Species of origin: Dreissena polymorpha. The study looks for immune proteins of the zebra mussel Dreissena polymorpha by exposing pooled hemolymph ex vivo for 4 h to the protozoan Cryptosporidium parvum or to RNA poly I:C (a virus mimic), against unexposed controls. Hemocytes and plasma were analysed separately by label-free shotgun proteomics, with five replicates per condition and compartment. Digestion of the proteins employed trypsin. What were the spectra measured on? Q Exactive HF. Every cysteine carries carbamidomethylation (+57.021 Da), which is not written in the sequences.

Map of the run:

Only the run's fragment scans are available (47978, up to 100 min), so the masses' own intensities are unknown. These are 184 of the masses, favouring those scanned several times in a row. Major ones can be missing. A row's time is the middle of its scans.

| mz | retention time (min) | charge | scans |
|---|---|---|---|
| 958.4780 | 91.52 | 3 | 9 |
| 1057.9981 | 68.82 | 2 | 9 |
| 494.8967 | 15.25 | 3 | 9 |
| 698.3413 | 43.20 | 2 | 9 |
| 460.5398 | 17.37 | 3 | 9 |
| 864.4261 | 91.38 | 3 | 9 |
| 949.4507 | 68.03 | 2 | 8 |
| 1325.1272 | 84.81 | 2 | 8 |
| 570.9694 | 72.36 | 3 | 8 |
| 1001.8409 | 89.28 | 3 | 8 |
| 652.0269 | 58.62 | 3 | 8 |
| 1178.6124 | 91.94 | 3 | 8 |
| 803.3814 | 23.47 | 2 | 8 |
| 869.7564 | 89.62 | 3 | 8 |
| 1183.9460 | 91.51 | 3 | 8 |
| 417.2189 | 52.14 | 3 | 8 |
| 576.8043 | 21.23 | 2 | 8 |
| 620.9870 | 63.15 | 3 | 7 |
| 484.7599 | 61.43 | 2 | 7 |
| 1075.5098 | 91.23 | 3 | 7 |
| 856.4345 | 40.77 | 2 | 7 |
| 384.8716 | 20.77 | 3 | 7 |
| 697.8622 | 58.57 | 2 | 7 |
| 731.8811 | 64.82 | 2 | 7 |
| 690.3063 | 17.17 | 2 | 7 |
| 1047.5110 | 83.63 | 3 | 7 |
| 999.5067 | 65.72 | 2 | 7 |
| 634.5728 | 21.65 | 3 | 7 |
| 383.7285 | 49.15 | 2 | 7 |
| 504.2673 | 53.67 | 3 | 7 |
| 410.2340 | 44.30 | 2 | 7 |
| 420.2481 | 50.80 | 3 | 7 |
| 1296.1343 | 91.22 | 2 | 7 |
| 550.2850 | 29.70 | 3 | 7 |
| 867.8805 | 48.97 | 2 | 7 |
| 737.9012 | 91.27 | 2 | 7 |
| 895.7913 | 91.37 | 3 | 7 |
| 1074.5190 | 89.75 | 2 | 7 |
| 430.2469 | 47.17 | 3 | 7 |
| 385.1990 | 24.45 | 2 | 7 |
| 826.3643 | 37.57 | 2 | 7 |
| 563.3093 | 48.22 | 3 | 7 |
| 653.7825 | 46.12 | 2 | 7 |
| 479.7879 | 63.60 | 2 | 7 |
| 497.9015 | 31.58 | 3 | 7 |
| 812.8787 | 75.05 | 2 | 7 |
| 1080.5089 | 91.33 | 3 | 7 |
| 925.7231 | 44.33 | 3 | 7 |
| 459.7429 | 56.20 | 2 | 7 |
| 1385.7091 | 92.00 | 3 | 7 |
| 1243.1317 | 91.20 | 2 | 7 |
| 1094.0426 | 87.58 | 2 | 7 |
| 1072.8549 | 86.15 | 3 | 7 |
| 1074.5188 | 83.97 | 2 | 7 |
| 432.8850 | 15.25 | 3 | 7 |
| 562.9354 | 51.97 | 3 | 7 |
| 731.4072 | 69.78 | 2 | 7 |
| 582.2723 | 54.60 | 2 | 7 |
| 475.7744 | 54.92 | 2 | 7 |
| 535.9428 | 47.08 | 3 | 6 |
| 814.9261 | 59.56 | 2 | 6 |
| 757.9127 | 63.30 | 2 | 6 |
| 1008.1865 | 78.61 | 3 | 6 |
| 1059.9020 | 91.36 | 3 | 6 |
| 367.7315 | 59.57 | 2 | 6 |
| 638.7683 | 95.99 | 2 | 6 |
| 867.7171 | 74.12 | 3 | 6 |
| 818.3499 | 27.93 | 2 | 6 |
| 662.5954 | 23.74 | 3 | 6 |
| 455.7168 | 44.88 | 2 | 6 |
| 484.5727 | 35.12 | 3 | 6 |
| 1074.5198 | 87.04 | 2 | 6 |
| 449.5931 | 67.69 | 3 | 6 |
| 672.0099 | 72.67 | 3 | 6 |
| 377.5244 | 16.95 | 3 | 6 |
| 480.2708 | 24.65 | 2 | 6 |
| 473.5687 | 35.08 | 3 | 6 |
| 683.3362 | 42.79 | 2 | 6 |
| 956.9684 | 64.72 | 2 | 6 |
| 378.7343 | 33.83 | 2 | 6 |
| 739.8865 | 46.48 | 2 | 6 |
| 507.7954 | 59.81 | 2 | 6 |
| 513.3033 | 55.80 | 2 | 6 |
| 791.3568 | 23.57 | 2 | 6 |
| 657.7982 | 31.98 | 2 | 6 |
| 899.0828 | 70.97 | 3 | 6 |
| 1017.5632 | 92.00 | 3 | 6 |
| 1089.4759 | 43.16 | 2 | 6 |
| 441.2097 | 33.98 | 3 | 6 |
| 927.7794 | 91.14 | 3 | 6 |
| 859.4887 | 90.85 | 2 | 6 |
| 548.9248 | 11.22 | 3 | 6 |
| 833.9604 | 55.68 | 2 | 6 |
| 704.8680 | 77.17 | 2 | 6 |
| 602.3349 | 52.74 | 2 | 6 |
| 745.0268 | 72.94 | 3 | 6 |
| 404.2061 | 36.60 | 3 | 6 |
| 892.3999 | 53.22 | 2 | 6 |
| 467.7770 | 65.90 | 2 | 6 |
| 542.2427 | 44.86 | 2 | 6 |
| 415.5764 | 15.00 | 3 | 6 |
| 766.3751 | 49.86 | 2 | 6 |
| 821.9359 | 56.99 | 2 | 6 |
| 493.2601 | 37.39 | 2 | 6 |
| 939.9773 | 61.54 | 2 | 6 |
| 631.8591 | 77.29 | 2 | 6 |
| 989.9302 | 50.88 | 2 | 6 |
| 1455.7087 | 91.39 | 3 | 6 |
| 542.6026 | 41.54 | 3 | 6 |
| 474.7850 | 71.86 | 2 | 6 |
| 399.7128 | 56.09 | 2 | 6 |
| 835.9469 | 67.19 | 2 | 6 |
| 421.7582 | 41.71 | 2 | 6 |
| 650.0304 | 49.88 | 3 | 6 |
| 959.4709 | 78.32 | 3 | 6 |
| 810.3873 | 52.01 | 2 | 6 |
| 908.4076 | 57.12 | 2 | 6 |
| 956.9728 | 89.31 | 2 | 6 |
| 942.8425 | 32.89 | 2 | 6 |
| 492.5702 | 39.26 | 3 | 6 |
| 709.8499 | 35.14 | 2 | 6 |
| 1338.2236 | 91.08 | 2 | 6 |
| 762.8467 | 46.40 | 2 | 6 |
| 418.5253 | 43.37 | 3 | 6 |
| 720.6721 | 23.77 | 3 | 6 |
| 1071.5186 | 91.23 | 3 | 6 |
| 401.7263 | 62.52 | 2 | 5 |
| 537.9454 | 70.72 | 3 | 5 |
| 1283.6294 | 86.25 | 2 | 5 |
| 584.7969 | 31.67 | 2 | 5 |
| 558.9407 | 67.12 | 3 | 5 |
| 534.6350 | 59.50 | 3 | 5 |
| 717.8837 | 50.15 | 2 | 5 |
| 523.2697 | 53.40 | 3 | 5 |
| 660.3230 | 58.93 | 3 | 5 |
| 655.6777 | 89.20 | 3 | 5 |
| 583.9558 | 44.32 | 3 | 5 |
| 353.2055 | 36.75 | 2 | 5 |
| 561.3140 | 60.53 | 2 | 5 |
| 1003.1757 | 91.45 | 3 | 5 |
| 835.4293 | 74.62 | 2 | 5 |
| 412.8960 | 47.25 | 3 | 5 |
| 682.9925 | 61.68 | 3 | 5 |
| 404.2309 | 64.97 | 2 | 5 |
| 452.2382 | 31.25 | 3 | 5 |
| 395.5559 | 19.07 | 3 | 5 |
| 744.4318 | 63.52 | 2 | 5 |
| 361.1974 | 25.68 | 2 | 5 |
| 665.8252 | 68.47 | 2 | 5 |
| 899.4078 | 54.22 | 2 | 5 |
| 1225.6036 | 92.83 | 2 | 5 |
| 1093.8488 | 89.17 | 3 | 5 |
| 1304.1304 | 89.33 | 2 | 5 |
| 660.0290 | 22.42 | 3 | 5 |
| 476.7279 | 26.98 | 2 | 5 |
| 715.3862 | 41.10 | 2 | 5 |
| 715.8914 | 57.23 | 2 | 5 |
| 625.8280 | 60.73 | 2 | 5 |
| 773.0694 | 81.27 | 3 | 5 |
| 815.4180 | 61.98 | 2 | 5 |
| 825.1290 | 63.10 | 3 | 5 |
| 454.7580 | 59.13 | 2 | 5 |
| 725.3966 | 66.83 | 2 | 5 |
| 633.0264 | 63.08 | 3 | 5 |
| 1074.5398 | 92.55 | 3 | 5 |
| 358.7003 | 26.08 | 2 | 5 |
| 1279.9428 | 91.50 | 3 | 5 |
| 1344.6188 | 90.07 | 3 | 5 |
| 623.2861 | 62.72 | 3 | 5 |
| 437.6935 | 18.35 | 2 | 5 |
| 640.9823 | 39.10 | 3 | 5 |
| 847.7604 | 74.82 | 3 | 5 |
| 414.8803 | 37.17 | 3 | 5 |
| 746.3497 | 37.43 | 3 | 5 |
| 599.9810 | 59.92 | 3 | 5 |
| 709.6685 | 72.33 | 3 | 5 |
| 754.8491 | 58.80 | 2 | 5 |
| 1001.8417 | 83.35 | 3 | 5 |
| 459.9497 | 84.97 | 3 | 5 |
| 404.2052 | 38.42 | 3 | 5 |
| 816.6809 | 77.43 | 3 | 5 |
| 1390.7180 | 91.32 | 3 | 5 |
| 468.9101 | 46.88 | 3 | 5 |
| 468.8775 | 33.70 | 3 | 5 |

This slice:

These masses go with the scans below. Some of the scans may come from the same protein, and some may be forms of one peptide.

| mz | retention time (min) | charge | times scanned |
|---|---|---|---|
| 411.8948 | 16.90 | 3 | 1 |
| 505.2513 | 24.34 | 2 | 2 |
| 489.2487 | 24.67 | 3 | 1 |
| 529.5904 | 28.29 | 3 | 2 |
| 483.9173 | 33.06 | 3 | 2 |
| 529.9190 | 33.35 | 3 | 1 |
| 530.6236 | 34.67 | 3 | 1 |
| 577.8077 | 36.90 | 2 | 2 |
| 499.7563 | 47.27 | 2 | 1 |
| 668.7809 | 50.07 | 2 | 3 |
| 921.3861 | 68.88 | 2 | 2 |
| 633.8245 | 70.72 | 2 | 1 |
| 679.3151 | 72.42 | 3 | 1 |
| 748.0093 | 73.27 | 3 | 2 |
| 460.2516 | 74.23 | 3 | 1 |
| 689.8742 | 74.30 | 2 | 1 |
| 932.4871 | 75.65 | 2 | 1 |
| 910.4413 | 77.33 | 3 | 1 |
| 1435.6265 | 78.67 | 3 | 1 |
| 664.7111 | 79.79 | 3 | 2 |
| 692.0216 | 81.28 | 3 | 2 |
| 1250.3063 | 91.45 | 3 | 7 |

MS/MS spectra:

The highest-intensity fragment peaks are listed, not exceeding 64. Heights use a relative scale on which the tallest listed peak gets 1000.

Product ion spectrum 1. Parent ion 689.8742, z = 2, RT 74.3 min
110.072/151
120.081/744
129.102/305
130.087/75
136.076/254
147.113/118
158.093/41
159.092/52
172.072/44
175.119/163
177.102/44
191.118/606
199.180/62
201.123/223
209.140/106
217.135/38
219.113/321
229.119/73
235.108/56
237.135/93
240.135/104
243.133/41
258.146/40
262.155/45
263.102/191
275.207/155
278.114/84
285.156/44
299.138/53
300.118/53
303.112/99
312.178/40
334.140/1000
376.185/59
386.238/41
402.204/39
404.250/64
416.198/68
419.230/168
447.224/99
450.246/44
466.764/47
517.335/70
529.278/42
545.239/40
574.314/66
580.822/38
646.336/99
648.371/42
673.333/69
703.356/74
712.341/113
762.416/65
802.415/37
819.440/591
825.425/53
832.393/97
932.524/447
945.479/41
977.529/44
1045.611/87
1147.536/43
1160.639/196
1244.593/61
Matches:
1. AFDILGNMLEKK (99%)
Protein: Uncharacterized protein (DPMN_059662, A0A9D4HGV9)
Marked peaks:
147.113 y1
275.207 y2
404.250 y3
517.335 y4
648.371 y5
762.416 y6
819.440 y7
932.524 y8
466.764 y8++
1045.611 y9
1160.639 y10
580.822 y10++
219.113 b2
334.140 b3
447.224 b4
129.102 y1-H2O
130.087 y1-NH3
386.238 y3-H2O
802.415 y7-NH3
191.118 a2
419.230 a4
172.072 internal GN
201.123 internal DI-CO
229.119 internal DI
235.108 internal FD-CO
240.135 internal EK-H2O
243.133 internal LE
258.146 internal EK
263.102 internal FD
285.156 internal LGN
303.112 internal GNM
376.185 internal FDI
416.198 internal LGNM
120.081 imm. F

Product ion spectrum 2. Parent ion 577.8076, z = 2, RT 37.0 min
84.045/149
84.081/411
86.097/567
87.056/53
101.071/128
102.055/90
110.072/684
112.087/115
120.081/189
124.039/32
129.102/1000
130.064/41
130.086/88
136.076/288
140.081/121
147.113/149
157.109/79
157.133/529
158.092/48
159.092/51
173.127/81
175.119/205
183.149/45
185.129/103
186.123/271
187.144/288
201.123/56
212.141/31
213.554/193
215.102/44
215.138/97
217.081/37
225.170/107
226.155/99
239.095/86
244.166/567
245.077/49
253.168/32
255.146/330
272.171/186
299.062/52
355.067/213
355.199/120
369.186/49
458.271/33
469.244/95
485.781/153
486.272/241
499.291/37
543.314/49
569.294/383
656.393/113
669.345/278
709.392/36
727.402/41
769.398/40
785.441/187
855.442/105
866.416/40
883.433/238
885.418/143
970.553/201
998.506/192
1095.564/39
Matches:
1. RLSEPWNPR (99%)
Protein: Fibrinogen C-terminal domain-containing protein (DPMN_051349, A0A9D4CHP6)
Marked peaks:
175.119 y1
272.171 y2
669.345 y5
885.418 y7
998.506 y8
769.398 b6
883.433 b7
157.109 y1-H2O
158.092 y1-NH3
255.146 y2-NH3
369.186 y3-NH3
253.168 b2-NH3
469.244 b4-NH3
866.416 b7-NH3
855.442 a7
569.294 parent-NH3++
84.045 imm. E-H2O
86.097 imm. L/I
87.056 imm. N
102.055 imm. E
112.087 imm. R-NH3
159.092 imm. W

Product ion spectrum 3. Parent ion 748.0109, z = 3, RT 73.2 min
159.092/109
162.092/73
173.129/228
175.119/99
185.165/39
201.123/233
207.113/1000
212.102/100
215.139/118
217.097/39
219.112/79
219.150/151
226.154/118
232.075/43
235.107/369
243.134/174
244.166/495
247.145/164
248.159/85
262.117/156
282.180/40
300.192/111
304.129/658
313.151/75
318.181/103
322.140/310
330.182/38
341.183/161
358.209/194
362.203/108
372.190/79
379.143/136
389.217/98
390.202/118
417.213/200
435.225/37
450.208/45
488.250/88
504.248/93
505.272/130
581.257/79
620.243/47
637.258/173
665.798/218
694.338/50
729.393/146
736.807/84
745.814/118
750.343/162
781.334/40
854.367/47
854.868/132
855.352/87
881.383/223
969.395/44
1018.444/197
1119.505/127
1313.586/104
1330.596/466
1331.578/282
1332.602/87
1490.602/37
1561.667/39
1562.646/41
Matches:
1. SFSLVFACPNTHMLCDNTK (99%)
Protein: Uncharacterized protein (DPMN_059662, A0A9D4HGV9)
Marked peaks:
248.159 y2
362.203 y3
637.258 y5
750.343 y6
881.383 y7
1018.444 y8
1119.505 y9
1330.596 y11
665.798 y11++
1490.602 y12
745.814 y12++
1561.667 y13
781.334 y13++
854.868 y14++
235.107 b2
322.140 b3
435.225 b4
620.243 y5-NH3
1313.586 y11-NH3
736.807 y12-H2O++
217.097 b2-H2O
304.129 b3-H2O
417.213 b4-H2O
207.113 a2
173.129 internal SL-CO
201.123 internal SL
212.102 internal PN
219.112 internal FA
219.150 internal VF-CO
232.075 internal AC
247.145 internal VF
282.180 internal SLV-H2O
300.192 internal SLV
313.151 internal PNT
318.181 internal VFA
379.143 internal FAC
450.208 internal PNTH
694.338 internal PNTHML

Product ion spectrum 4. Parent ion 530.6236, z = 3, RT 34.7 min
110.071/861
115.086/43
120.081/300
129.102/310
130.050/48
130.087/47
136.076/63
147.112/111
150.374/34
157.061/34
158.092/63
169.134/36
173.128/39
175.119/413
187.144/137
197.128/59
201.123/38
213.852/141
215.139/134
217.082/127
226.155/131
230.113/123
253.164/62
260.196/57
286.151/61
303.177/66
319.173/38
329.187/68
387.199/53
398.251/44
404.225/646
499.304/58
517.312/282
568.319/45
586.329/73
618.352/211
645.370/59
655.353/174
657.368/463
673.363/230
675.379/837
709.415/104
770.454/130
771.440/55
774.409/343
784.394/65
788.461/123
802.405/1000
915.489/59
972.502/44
Matches:
1. LRQTSSELGTITQR (99%)
Protein: Fibrinogen C-terminal domain-containing protein (DPMN_051349, A0A9D4CHP6)
Marked peaks:
175.119 y1
303.177 y2
404.225 y3
517.312 y4
618.352 y5
675.379 y6
788.461 y7
398.251 b3
499.304 b4
586.329 b5
673.363 b6
802.405 b7
915.489 b8
972.502 b9
158.092 y1-NH3
286.151 y2-NH3
387.199 y3-NH3
657.368 y6-H2O
329.187 y6-H2O++
770.454 y7-H2O
771.440 y7-NH3
253.164 b2-NH3
568.319 b5-H2O
655.353 b6-H2O
784.394 b7-H2O
645.370 a6
774.409 a7
187.144 internal TI-CO
197.128 internal TI-H2O
215.139 internal TI
217.082 internal SE
230.113 internal QT

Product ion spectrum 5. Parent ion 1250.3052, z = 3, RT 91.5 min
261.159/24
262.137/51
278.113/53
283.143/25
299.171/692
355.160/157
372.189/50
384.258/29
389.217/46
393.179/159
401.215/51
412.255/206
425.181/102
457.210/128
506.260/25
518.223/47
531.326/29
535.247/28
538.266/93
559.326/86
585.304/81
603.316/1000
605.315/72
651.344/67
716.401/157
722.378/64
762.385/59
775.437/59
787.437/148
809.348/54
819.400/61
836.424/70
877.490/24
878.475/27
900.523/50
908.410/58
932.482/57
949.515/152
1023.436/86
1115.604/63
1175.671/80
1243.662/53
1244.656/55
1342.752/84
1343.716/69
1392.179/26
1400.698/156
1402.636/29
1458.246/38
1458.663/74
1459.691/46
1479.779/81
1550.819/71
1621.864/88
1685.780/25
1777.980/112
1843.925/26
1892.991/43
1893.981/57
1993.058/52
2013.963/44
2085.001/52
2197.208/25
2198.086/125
Matches:
1. YNSANGKPFQWEKSILHLEWEFKDDISPIVR as its M+2 isotope (40%)
2. STGPFITESAKSPSNGGVGVVSPFAINRNGPYIVDGR as its M+1 isotope (10%)
More than one peptide fits the precursor and some of the fragments.
Protein: Fibronectin type-III domain-containing protein (DPMN_156161, A0A9D4FSL8), if the peptide is right
Marked peaks (top candidate):
2197.208 y18
1458.246 y23++
278.113 b2
819.400 b14++
932.482 b16++
651.344 y11-NH3++
1243.662 parent-H2O+++

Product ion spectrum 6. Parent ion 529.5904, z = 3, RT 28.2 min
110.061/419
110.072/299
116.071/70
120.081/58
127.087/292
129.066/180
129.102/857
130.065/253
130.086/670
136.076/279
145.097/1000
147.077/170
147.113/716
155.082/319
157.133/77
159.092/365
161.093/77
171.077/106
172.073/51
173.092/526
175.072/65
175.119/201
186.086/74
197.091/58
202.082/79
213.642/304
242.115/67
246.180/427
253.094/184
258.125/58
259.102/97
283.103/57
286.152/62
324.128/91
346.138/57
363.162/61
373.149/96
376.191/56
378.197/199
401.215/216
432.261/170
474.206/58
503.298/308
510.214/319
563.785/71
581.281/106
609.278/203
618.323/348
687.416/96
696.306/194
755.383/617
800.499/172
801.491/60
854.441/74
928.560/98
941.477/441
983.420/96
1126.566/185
Matches:
1. ATSSNGQSVHDAWVK (99%)
Protein: Fibrinogen C-terminal domain-containing protein (DPMN_051349, A0A9D4CHP6)
Marked peaks:
147.113 y1
246.180 y2
432.261 y3
503.298 y4
618.323 y5
755.383 y6
378.197 y6++
854.441 y7
941.477 y8
1126.566 y10
563.785 y10++
173.092 b2
129.102 y1-H2O
130.086 y1-NH3
155.082 b2-H2O
242.115 b3-H2O
145.097 a2
147.077 internal SS-CO
172.073 internal NG
175.072 internal SS
186.086 internal GQ
202.082 internal SN
253.094 internal HD
258.125 internal AW
259.102 internal SNG
286.152 internal WV
324.128 internal HDA
346.138 internal SSNG
373.149 internal DAW
110.072 imm. H
159.092 imm. W

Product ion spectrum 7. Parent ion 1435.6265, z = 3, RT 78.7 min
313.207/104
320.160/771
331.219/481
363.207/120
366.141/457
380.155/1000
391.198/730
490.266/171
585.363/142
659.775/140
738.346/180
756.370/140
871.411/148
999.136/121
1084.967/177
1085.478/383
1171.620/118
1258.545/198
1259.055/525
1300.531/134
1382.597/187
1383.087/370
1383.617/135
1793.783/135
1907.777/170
Matches:
1. GYVAVIDGGSACAWDQHPSYPQFIYSDMNSDDFYDRR as its M+2 isotope (80%)
2. GYVAVIDGGSACAWDQ[+0.9840]HPSYPQFIYSDMNSDDFYDRR as its M+1 isotope (5%)
The 1 Da shift has two readings: isotope or deamidation.
Protein: Fibrinogen C-terminal domain-containing protein (DPMN_051349, A0A9D4CHP6)
Marked peaks (top candidate):
331.219 y2
756.370 y5
871.411 y6
659.775 y10++
1084.967 y17++
1258.545 y20++
320.160 b3
391.198 b4
490.266 b5
313.207 y2-H2O
1300.531 y10-H2O
1382.597 y22-NH3++
1383.617 b25-NH3++
1259.055 y20++ iso1
1383.087 y22-NH3++ iso1

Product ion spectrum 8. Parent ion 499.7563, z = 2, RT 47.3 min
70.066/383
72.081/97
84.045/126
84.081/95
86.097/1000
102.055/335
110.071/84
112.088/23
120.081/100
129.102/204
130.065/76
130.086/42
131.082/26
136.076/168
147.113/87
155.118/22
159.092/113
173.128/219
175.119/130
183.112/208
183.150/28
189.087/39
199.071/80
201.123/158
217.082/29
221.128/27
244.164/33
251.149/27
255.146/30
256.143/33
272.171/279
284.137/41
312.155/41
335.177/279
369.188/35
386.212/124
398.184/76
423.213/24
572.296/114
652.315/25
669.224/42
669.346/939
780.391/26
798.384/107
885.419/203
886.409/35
Compared with scan 2, this peptide measures about 156.10 Da lighter. Recurring here: that scan's y1, y2, y5 and y7.
Matches:
1. LSEPWNPR (99%)
Protein: Fibrinogen C-terminal domain-containing protein (DPMN_051349, A0A9D4CHP6)
Marked peaks:
175.119 y1
272.171 y2
386.212 y3
572.296 y4
669.346 y5
335.177 y5++
798.384 y6
885.419 y7
201.123 b2
255.146 y2-NH3
369.188 y3-NH3
652.315 y5-NH3
183.112 b2-H2O
312.155 b3-H2O
173.128 a2
189.087 internal SE-CO
199.071 internal SE-H2O
217.082 internal SE
256.143 internal PW-CO
284.137 internal PW
398.184 internal PWN
70.066 imm. P
84.045 imm. E-H2O
86.097 imm. L/I
102.055 imm. E
112.088 imm. R-NH3
159.092 imm. W

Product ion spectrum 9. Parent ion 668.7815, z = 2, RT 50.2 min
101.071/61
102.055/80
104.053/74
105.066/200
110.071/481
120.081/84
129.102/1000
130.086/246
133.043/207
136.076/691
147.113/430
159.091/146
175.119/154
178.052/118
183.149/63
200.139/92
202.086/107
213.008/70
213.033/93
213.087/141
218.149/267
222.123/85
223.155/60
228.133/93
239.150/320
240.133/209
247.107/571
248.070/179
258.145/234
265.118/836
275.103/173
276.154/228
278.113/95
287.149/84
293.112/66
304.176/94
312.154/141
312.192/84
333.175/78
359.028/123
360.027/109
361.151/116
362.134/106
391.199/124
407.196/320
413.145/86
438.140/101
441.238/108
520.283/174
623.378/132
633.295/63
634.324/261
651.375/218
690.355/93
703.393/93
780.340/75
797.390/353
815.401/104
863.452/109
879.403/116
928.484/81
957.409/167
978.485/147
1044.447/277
Matches:
1. EYSCYNLMEK (99%)
Protein: Fibrinogen C-terminal domain-containing protein (DPMN_051349, A0A9D4CHP6)
Marked peaks:
147.113 y1
276.154 y2
407.196 y3
520.283 y4
634.324 y5
797.390 y6
957.409 y7
1044.447 y8
293.112 b2
129.102 y1-H2O
130.086 y1-NH3
258.145 y2-H2O
275.103 b2-H2O
362.134 b3-H2O
102.055 a1
265.118 a2
391.199 internal YNL
438.140 internal CYN
104.053 imm. M
133.043 imm. C(cam)
136.076 imm. Y
Probably mixed in: FRHPIPDDHWTGVLDAK, charge 3, m/z 668.67; its peaks: y2 218.149, b2 304.176, y3 333.175, b3 441.238, b5 651.375, y7 703.393, b7 863.452

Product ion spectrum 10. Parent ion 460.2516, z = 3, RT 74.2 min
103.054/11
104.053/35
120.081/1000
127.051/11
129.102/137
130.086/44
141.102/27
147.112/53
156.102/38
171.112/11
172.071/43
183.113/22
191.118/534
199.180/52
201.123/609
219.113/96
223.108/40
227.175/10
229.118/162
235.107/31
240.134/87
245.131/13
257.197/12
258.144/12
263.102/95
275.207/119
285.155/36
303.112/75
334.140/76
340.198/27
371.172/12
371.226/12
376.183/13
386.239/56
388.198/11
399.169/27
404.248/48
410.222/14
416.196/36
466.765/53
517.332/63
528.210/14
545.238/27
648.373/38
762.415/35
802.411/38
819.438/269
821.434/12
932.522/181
Same neutral mass as scan 1, in a different charge state and at about the same time. The peaks in common include that scan's y2, y3, y4, y5, y6, y7, y8 and y8++.
Matches:
1. AFDILGNMLEKK (99%)
Protein: Uncharacterized protein (DPMN_059662, A0A9D4HGV9)
Marked peaks:
147.112 y1
275.207 y2
404.248 y3
517.332 y4
648.373 y5
762.415 y6
819.438 y7
410.222 y7++
932.522 y8
466.765 y8++
219.113 b2
334.140 b3
129.102 y1-H2O
130.086 y1-NH3
257.197 y2-H2O
386.239 y3-H2O
802.411 y7-NH3
191.118 a2
171.112 internal LG
172.071 internal GN
199.180 internal IL-CO
201.123 internal DI-CO
227.175 internal IL
229.118 internal DI
235.107 internal FD-CO
240.134 internal EK-H2O
245.131 internal ML
258.144 internal EK
263.102 internal FD
285.155 internal LGN
303.112 internal GNM
371.226 internal LEK
376.183 internal FDI
416.196 internal LGNM
104.053 imm. M
120.081 imm. F

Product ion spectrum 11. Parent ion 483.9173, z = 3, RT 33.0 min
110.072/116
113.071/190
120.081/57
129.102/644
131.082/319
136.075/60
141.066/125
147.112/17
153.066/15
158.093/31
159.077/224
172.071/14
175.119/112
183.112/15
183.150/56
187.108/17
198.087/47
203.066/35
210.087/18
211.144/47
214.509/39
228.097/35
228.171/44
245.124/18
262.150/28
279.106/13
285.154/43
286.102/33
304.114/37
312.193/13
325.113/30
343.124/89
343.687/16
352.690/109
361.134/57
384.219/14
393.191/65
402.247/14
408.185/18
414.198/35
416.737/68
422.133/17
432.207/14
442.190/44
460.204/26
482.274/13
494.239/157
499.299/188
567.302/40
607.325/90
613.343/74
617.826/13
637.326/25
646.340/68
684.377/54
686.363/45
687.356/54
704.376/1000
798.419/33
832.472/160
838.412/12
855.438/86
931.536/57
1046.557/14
Matches:
1. GTGTSDVKPLTMSR (99%)
Protein: a variant or close relative of Fibrinogen C-terminal domain-containing protein (DPMN_051349, A0A9D4CHP6)
Marked peaks:
175.119 y1
262.150 y2
393.191 y3
494.239 y4
607.325 y5
704.376 y6
352.690 y6++
832.472 y7
416.737 y7++
931.536 y8
1046.557 y9
567.302 y10++
617.826 y11++
646.340 y12++
159.077 b2
158.093 y1-NH3
245.124 y2-NH3
686.363 y6-H2O
687.356 y6-NH3
343.687 y6-H2O++
637.326 y12-H2O++
141.066 b2-H2O
198.087 b3-H2O
131.082 a2
183.150 internal PL-CO
203.066 internal SD
211.144 internal PL
228.171 internal VK
286.102 internal TSD-H2O
304.114 internal TSD
312.193 internal PLT
361.134 internal GTSD

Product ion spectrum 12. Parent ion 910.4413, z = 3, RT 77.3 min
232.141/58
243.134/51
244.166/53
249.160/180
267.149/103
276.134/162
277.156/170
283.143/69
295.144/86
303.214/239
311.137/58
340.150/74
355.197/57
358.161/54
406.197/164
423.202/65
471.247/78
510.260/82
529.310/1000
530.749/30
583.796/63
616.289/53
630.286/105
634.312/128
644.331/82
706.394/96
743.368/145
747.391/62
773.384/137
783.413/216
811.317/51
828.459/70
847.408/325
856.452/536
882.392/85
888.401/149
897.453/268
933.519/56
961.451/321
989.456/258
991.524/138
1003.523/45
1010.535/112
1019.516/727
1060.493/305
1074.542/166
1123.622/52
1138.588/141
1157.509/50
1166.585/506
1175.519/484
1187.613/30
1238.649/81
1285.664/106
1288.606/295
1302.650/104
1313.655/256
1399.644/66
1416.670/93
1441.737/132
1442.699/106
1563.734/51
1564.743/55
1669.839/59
Matches:
1. NTREELLYFFQLDATDEDPQ[+0.9840]KR (85%)
Protein: a variant or close relative of Uncharacterized protein (DPMN_059662, A0A9D4HGV9)
Marked peaks:
303.214 y2
529.310 y4
644.331 y5
773.384 y6
888.401 y7
989.456 y8
1060.493 y9
530.749 y9++
1175.519 y10
1288.606 y11
1416.670 y12
1563.734 y13
630.286 b5
743.368 b6
856.452 b7
1019.516 b8
510.260 b8++
1166.585 b9
583.796 b9++
1313.655 b10
1669.839 b13
1157.509 y10-H2O
1399.644 y12-NH3
828.459 a7
991.524 a8
1138.588 a9
1285.664 a10
243.134 internal EL
249.160 internal LY-CO
267.149 internal FF-CO
276.134 internal FQ
277.156 internal LY
283.143 internal YF-CO
295.144 internal FF
311.137 internal YF
355.197 internal PQ[+0.9840]K
423.202 internal FFQ
1564.743 y13 iso1

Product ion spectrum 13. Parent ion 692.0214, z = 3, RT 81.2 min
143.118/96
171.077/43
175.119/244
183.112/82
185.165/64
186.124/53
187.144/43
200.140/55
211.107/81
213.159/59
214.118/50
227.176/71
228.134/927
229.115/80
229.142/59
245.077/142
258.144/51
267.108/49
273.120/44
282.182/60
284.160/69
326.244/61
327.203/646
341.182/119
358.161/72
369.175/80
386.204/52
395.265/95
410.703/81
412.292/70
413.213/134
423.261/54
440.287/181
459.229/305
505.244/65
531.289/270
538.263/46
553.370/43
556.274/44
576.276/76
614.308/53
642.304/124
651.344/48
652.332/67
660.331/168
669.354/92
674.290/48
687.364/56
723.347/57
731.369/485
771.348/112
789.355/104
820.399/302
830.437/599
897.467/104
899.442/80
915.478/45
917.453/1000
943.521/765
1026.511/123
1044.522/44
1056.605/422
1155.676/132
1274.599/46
Matches:
1. QSGISTLLDEIPPFYHEK (99%)
Protein: Fibrinogen C-terminal domain-containing protein (DPMN_051349, A0A9D4CHP6)
Marked peaks:
413.213 y3
576.276 y4
723.347 y5
820.399 y6
410.703 y6++
917.453 y7
459.229 y7++
1274.599 y10
273.120 b3
386.204 b4
687.364 b7
915.478 b9
1044.522 b10
258.144 y2-H2O
899.442 y7-H2O
369.175 b4-NH3
556.274 b6-H2O
669.354 b7-H2O
897.467 b9-H2O
1026.511 b10-H2O
358.161 internal LDE
505.244 internal PPFY
642.304 internal PPFYH
674.290 internal PFYHE
771.348 internal PPFYHE
Probably mixed in: LNVILVAEGAIDR, charge 2, m/z 691.90; its peaks: y1 175.119, b2 228.134, b3 327.203, b4 440.287, y5 531.289, b5 553.370, y6 660.331, y7 731.369, y8 830.437, y9 943.521, y10 1056.605, y11 1155.676

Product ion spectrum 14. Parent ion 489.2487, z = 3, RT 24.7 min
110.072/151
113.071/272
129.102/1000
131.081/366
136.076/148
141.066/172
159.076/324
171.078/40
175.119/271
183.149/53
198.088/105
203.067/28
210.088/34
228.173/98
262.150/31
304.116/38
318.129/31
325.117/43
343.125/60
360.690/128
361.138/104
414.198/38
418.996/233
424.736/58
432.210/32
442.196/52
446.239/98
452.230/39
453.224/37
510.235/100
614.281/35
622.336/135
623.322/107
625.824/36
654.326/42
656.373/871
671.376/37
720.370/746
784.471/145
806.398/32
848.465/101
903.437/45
Relative to scan 11, the neutral mass is about 15.99 Da heavier. Recurring here: that scan's b2, y1 and y2. Shifted by that mass, divided by the ion's charge: that scan's y4 to 510.235, y5 to 623.322, y6 to 720.370, y6++ to 360.690, y7 to 848.465.
Matches:
1. GTGTSDVKPLTM[+15.9949]SR (99%)
Protein: a variant or close relative of Fibrinogen C-terminal domain-containing protein (DPMN_051349, A0A9D4CHP6)
Marked peaks:
175.119 y1
262.150 y2
510.235 y4
623.322 y5
720.370 y6
360.690 y6++
848.465 y7
424.736 y7++
625.824 y11++
159.076 b2
446.239 y4-CH4SO
656.373 y6-CH4SO
784.471 y7-CH4SO
141.066 b2-H2O
198.088 b3-H2O
131.081 a2
304.116 internal TSD
361.138 internal GTSD

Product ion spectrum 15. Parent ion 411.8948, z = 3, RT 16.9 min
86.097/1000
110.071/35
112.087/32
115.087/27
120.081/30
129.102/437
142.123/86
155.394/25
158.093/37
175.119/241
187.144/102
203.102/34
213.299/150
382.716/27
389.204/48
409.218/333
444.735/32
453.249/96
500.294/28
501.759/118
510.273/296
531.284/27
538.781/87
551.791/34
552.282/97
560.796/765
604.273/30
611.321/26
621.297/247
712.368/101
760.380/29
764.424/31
Matches:
1. ITNKRPDSFR (99%)
Protein: Uncharacterized protein (DPMN_059662, A0A9D4HGV9)
Marked peaks:
175.119 y1
409.218 y3
621.297 y5
389.204 y6++
453.249 y7++
510.273 y8++
560.796 y9++
158.093 y1-NH3
604.273 y5-NH3
760.380 y6-NH3
444.735 y7-NH3++
501.759 y8-NH3++
551.791 y9-H2O++
552.282 y9-NH3++
187.144 a2
500.294 internal TNKR
86.097 imm. L/I
112.087 imm. R-NH3
120.081 imm. F

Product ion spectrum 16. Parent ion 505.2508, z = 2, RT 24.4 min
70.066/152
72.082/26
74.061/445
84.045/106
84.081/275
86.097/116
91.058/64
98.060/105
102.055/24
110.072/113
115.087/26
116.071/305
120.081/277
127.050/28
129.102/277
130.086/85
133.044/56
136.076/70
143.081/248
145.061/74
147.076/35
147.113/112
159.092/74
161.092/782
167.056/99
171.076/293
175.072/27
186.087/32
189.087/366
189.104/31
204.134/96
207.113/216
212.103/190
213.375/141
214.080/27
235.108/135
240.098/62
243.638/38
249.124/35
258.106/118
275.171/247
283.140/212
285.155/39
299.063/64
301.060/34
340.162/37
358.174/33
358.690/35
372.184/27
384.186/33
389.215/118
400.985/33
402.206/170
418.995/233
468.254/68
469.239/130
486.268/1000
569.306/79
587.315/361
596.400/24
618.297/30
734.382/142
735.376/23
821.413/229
Matches:
1. TSSFTPNAGK (99%)
Protein: Uncharacterized protein (DPMN_059662, A0A9D4HGV9)
Marked peaks:
147.113 y1
204.134 y2
275.171 y3
389.215 y4
486.268 y5
243.638 y5++
587.315 y6
734.382 y7
821.413 y8
189.087 b2
129.102 y1-H2O
130.086 y1-NH3
372.184 y4-NH3
469.239 y5-NH3
569.306 y6-H2O
285.155 y6-H2O++
358.690 y7-H2O++
402.206 y8-H2O++
171.076 b2-H2O
258.106 b3-H2O
74.061 a1
161.092 a2
147.076 internal SS-CO
175.072 internal SS
186.087 internal NA
207.113 internal SF-CO
212.103 internal PN
235.108 internal SF
249.124 internal FT
283.140 internal PNA
340.162 internal PNAG
384.186 internal TPNA
70.066 imm. P
84.081 imm. K-NH3
120.081 imm. F

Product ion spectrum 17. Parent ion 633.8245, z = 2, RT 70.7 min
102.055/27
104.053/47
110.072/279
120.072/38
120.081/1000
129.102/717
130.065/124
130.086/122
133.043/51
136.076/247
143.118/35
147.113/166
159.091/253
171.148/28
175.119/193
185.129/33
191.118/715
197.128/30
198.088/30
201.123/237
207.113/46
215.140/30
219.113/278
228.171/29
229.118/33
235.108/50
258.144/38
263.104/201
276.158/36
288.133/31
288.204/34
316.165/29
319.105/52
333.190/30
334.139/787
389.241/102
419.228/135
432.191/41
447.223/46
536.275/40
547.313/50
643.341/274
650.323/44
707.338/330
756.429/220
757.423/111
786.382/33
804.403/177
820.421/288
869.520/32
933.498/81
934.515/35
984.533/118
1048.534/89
Relative to scan 10, the neutral mass is about 112.10 Da lighter. Recurring here: scan 10's b2, b3 and y1. Shifted by that mass: scan 10's y5 to 536.275 (y4 here), y6 to 650.323 (y5 here), y7 to 707.338 (y6 here), y8 to 820.421 (y7 here).
Matches:
1. AFDILGNM[+15.9949]LEK (99%)
Protein: Uncharacterized protein (DPMN_059662, A0A9D4HGV9)
Marked peaks:
147.113 y1
276.158 y2
389.241 y3
536.275 y4
650.323 y5
707.338 y6
820.421 y7
933.498 y8
1048.534 y9
219.113 b2
334.139 b3
447.223 b4
129.102 y1-H2O
130.086 y1-NH3
258.144 y2-H2O
643.341 y6-CH4SO
756.429 y7-CH4SO
984.533 y9-CH4SO
191.118 a2
419.228 a4
201.123 internal DI-CO
229.118 internal DI
235.108 internal FD-CO
263.104 internal FD
319.105 internal GNM[+15.9949]
432.191 internal LGNM[+15.9949]
102.055 imm. E
104.053 imm. M
120.081 imm. F

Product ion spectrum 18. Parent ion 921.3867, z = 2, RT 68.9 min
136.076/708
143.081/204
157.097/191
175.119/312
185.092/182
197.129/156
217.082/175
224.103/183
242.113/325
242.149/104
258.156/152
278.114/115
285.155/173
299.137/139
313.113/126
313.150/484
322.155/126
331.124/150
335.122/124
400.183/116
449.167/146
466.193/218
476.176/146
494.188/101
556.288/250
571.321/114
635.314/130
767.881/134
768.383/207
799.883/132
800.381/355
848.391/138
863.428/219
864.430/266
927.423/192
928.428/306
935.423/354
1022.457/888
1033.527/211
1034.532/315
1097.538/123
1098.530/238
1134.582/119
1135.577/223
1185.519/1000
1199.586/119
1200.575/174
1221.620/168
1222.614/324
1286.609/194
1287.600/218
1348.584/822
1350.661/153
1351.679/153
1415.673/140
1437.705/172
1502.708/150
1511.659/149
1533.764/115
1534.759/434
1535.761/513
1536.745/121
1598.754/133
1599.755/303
Matches:
1. TDGGYYYSSYEFYAR (99%)
Protein: Uncharacterized protein (DPMN_059662, A0A9D4HGV9)
Marked peaks:
175.119 y1
556.288 y4
848.391 y6
935.423 y7
1022.457 y8
1185.519 y9
1348.584 y10
1511.659 y11
217.082 b2
331.124 b4
494.188 b5
313.113 b4-H2O
476.176 b5-H2O
466.193 a5
278.114 internal GGY
136.076 imm. Y

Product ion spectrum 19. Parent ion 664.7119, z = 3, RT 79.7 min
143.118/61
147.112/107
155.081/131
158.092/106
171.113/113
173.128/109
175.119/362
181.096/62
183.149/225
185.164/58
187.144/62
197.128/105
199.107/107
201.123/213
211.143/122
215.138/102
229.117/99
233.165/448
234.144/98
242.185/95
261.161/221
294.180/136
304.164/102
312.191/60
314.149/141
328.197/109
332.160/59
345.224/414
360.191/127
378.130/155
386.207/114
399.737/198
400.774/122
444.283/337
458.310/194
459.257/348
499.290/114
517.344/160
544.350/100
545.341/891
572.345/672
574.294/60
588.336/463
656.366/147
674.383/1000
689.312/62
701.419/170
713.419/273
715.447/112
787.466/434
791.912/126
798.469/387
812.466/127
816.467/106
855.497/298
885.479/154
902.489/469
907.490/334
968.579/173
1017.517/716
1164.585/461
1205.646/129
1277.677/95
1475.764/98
Matches:
1. IKKFPTLFDDLESIGIR (99%)
Protein: Uncharacterized protein (DPMN_059662, A0A9D4HGV9)
Marked peaks:
175.119 y1
345.224 y3
458.310 y4
545.341 y5
674.383 y6
787.466 y7
902.489 y8
1017.517 y9
1164.585 y10
1277.677 y11
1475.764 y13
242.185 b2
517.344 b4
715.447 b6
1205.646 b10
158.092 y1-NH3
328.197 y3-NH3
656.366 y6-H2O
885.479 y8-NH3
574.294 y10-NH3++
143.118 internal IG-CO
171.113 internal IG
173.128 internal SI-CO
181.096 internal PT-H2O
187.144 internal TL-CO
197.128 internal TL-H2O
199.107 internal PT
201.123 internal SI
215.138 internal TL
229.117 internal DL
233.165 internal LF-CO
261.161 internal LF
294.180 internal PTL-H2O
312.191 internal PTL
378.130 internal FDD
459.257 internal FPTL
689.312 internal PTLFDD

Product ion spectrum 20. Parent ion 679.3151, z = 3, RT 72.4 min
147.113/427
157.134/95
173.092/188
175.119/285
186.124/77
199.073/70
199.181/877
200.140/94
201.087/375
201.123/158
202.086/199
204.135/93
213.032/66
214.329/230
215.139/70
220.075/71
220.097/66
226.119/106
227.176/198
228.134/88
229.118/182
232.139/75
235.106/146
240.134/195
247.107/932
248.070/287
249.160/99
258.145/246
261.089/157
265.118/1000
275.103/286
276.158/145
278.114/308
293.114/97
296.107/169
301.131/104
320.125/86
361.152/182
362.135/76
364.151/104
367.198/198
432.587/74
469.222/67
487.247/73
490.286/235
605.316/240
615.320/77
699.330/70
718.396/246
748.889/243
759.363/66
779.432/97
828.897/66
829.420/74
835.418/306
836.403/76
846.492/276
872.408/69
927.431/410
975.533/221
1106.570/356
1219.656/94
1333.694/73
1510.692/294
Relative to scan 9, this peptide measures about 699.38 Da heavier. The peaks in common include that scan's b2, y1 and y2. Moved by the same mass: scan 9's y3 to 1106.570 (y9 here), y4 to 1219.656 (y10 here), y5 to 1333.694 (y11 here).
Matches:
1. EYSCYNLMEKIDTLEK (99%)
Protein: Fibrinogen C-terminal domain-containing protein (DPMN_051349, A0A9D4CHP6)
Marked peaks:
147.113 y1
276.158 y2
490.286 y4
605.316 y5
718.396 y6
846.492 y7
975.533 y8
1106.570 y9
1219.656 y10
1333.694 y11
748.889 y12++
828.897 y13++
872.408 y14++
293.114 b2
258.145 y2-H2O
275.103 b2-H2O
362.135 b3-H2O
265.118 a2

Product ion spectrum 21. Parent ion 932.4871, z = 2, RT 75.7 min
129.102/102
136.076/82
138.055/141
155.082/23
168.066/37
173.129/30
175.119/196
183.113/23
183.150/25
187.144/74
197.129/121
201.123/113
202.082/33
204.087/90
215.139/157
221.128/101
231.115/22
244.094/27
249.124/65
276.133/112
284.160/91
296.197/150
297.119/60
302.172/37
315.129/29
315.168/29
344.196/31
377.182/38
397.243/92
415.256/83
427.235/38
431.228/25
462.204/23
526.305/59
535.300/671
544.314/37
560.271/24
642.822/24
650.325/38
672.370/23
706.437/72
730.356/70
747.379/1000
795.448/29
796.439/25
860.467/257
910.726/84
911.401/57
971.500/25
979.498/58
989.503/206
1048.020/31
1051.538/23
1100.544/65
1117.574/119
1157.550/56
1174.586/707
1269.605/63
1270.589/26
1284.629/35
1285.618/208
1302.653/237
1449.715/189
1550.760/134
Matches:
1. LTVTFQGQEIPDGGFVR (99%)
Protein: Uncharacterized protein (DPMN_059662, A0A9D4HGV9)
Marked peaks:
175.119 y1
535.300 y5
650.325 y6
747.379 y7
860.467 y8
989.503 y9
1174.586 y11
1302.653 y12
1449.715 y13
1550.760 y14
215.139 b2
415.256 b4
730.356 y7-NH3
971.500 y9-H2O
1157.550 y11-NH3
1284.629 y12-H2O
1285.618 y12-NH3
642.822 y12-H2O++
197.129 b2-H2O
296.197 b3-H2O
397.243 b4-H2O
544.314 b5-H2O
672.370 b6-H2O
187.144 a2
173.129 internal TV-CO
183.113 internal TV-H2O
201.123 internal TV
221.128 internal TF-CO
231.115 internal TF-H2O
249.124 internal TF
276.133 internal FQ
284.160 internal TVT-H2O
297.119 internal GQE-H2O
302.172 internal TVT
315.129 internal GQE
377.182 internal TFQ

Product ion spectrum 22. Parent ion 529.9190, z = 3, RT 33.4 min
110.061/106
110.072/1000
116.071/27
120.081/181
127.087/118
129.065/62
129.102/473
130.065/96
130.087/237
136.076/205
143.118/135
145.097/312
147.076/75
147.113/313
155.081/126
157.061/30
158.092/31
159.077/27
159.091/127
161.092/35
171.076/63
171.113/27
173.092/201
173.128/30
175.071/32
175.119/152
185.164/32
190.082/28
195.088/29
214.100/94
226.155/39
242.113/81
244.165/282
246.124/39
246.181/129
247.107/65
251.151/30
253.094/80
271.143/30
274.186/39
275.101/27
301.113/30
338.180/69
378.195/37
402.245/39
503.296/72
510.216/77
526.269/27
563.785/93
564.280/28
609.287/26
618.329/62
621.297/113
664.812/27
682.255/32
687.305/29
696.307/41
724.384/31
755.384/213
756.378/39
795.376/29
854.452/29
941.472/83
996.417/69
Relative to scan 6, this peptide measures about 0.99 Da heavier. Shared peaks include that scan's y1, y2, y4, y5, y6, y6++, y7 and y10++.
Matches:
1. ATSSN[+0.9840]GQSVHDAWVK (95%)
Protein: Fibrinogen C-terminal domain-containing protein (DPMN_051349, A0A9D4CHP6)
Marked peaks:
147.113 y1
246.181 y2
503.296 y4
618.329 y5
755.384 y6
378.195 y6++
854.452 y7
563.785 y10++
621.297 y11++
664.812 y12++
173.092 b2
129.102 y1-H2O
130.087 y1-NH3
526.269 y9-H2O++
155.081 b2-H2O
242.113 b3-H2O
145.097 a2
147.076 internal SS-CO
157.061 internal SS-H2O
175.071 internal SS
253.094 internal HD
301.113 internal N[+0.9840]GQ
110.072 imm. H
159.091 imm. W

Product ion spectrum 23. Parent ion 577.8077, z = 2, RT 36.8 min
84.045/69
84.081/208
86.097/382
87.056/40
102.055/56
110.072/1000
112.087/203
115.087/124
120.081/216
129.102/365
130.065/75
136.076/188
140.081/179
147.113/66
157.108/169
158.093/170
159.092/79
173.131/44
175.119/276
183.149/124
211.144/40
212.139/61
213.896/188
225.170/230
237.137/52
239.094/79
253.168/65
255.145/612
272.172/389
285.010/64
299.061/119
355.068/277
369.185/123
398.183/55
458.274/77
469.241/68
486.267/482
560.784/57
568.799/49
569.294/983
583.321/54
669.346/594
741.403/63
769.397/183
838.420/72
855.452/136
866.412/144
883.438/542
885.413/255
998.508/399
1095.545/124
The same precursor as scan 2 and at about the same time. The peaks in common include that scan's b6, b7, y1, y2, y5, y7 and y8.
Matches:
1. RLSEPWNPR (99%)
Protein: Fibrinogen C-terminal domain-containing protein (DPMN_051349, A0A9D4CHP6)
Marked peaks:
175.119 y1
272.172 y2
669.346 y5
885.413 y7
998.508 y8
486.267 b4
583.321 b5
769.397 b6
883.438 b7
157.108 y1-H2O
158.093 y1-NH3
255.145 y2-NH3
369.185 y3-NH3
253.168 b2-NH3
469.241 b4-NH3
866.412 b7-NH3
458.274 a4
741.403 a6
855.452 a7
568.799 parent-H2O++
569.294 parent-NH3++
398.183 internal PWN
84.045 imm. E-H2O
86.097 imm. L/I
87.056 imm. N
102.055 imm. E
112.087 imm. R-NH3
159.092 imm. W

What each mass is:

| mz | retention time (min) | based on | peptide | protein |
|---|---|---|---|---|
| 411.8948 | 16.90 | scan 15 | ITNKRPDSFR | Uncharacterized protein (A0A9D4HGV9) |
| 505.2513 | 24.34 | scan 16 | TSSFTPNAGK | Uncharacterized protein (A0A9D4HGV9) |
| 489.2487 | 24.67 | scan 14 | GTGTSDVKPLTM[+15.9949]SR | a variant or close relative of Fibrinogen C-terminal domain-containing protein (A0A9D4CHP6) |
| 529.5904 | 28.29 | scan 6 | ATSSNGQSVHDAWVK | Fibrinogen C-terminal domain-containing protein (A0A9D4CHP6) |
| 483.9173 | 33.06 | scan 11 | GTGTSDVKPLTMSR | a variant or close relative of Fibrinogen C-terminal domain-containing protein (A0A9D4CHP6) |
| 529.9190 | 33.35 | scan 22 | ATSSN[+0.9840]GQSVHDAWVK | Fibrinogen C-terminal domain-containing protein (A0A9D4CHP6) |
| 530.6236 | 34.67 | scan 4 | LRQTSSELGTITQR | Fibrinogen C-terminal domain-containing protein (A0A9D4CHP6) |
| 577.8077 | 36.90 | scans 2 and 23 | RLSEPWNPR | Fibrinogen C-terminal domain-containing protein (A0A9D4CHP6) |
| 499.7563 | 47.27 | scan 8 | LSEPWNPR | Fibrinogen C-terminal domain-containing protein (A0A9D4CHP6) |
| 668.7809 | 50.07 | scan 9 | EYSCYNLMEK | Fibrinogen C-terminal domain-containing protein (A0A9D4CHP6) |
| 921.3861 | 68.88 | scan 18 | TDGGYYYSSYEFYAR | Uncharacterized protein (A0A9D4HGV9) |
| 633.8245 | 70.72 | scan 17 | AFDILGNM[+15.9949]LEK | Uncharacterized protein (A0A9D4HGV9) |
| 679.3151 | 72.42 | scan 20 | EYSCYNLMEKIDTLEK | Fibrinogen C-terminal domain-containing protein (A0A9D4CHP6) |
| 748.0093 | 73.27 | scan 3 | SFSLVFACPNTHMLCDNTK | Uncharacterized protein (A0A9D4HGV9) |
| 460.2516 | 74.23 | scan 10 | AFDILGNMLEKK | Uncharacterized protein (A0A9D4HGV9) |
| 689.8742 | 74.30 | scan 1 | AFDILGNMLEKK | Uncharacterized protein (A0A9D4HGV9) |
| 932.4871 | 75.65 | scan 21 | LTVTFQGQEIPDGGFVR | Uncharacterized protein (A0A9D4HGV9) |
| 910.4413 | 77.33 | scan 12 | NTREELLYFFQLDATDEDPQ[+0.9840]KR | a variant or close relative of Uncharacterized protein (A0A9D4HGV9) |
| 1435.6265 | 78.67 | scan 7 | GYVAVIDGGSACAWDQHPSYPQFIYSDMNSDDFYDRR as its M+2 isotope (uncertain) | Fibrinogen C-terminal domain-containing protein (A0A9D4CHP6) |
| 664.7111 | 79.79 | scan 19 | IKKFPTLFDDLESIGIR | Uncharacterized protein (A0A9D4HGV9) |
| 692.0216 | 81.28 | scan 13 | QSGISTLLDEIPPFYHEK | Fibrinogen C-terminal domain-containing protein (A0A9D4CHP6) |
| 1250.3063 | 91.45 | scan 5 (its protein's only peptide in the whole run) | YNSANGKPFQWEKSILHLEWEFKDDISPIVR as its M+2 isotope (only a guess) | Fibronectin type-III domain-containing protein (A0A9D4FSL8), if the peptide is right (rests on one peptide) |

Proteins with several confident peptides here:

- Scans 1, 3, 10, 12, 15, 16, 17, 18, 19 and 21: 9 peptides of Uncharacterized protein (DPMN_059662, A0A9D4HGV9) or of its close relatives.
- Scans 2, 4, 6, 7, 8, 9, 11, 13, 14, 20, 22 and 23: 9 peptides of Fibrinogen C-terminal domain-containing protein (DPMN_051349, A0A9D4CHP6) or of its close relatives.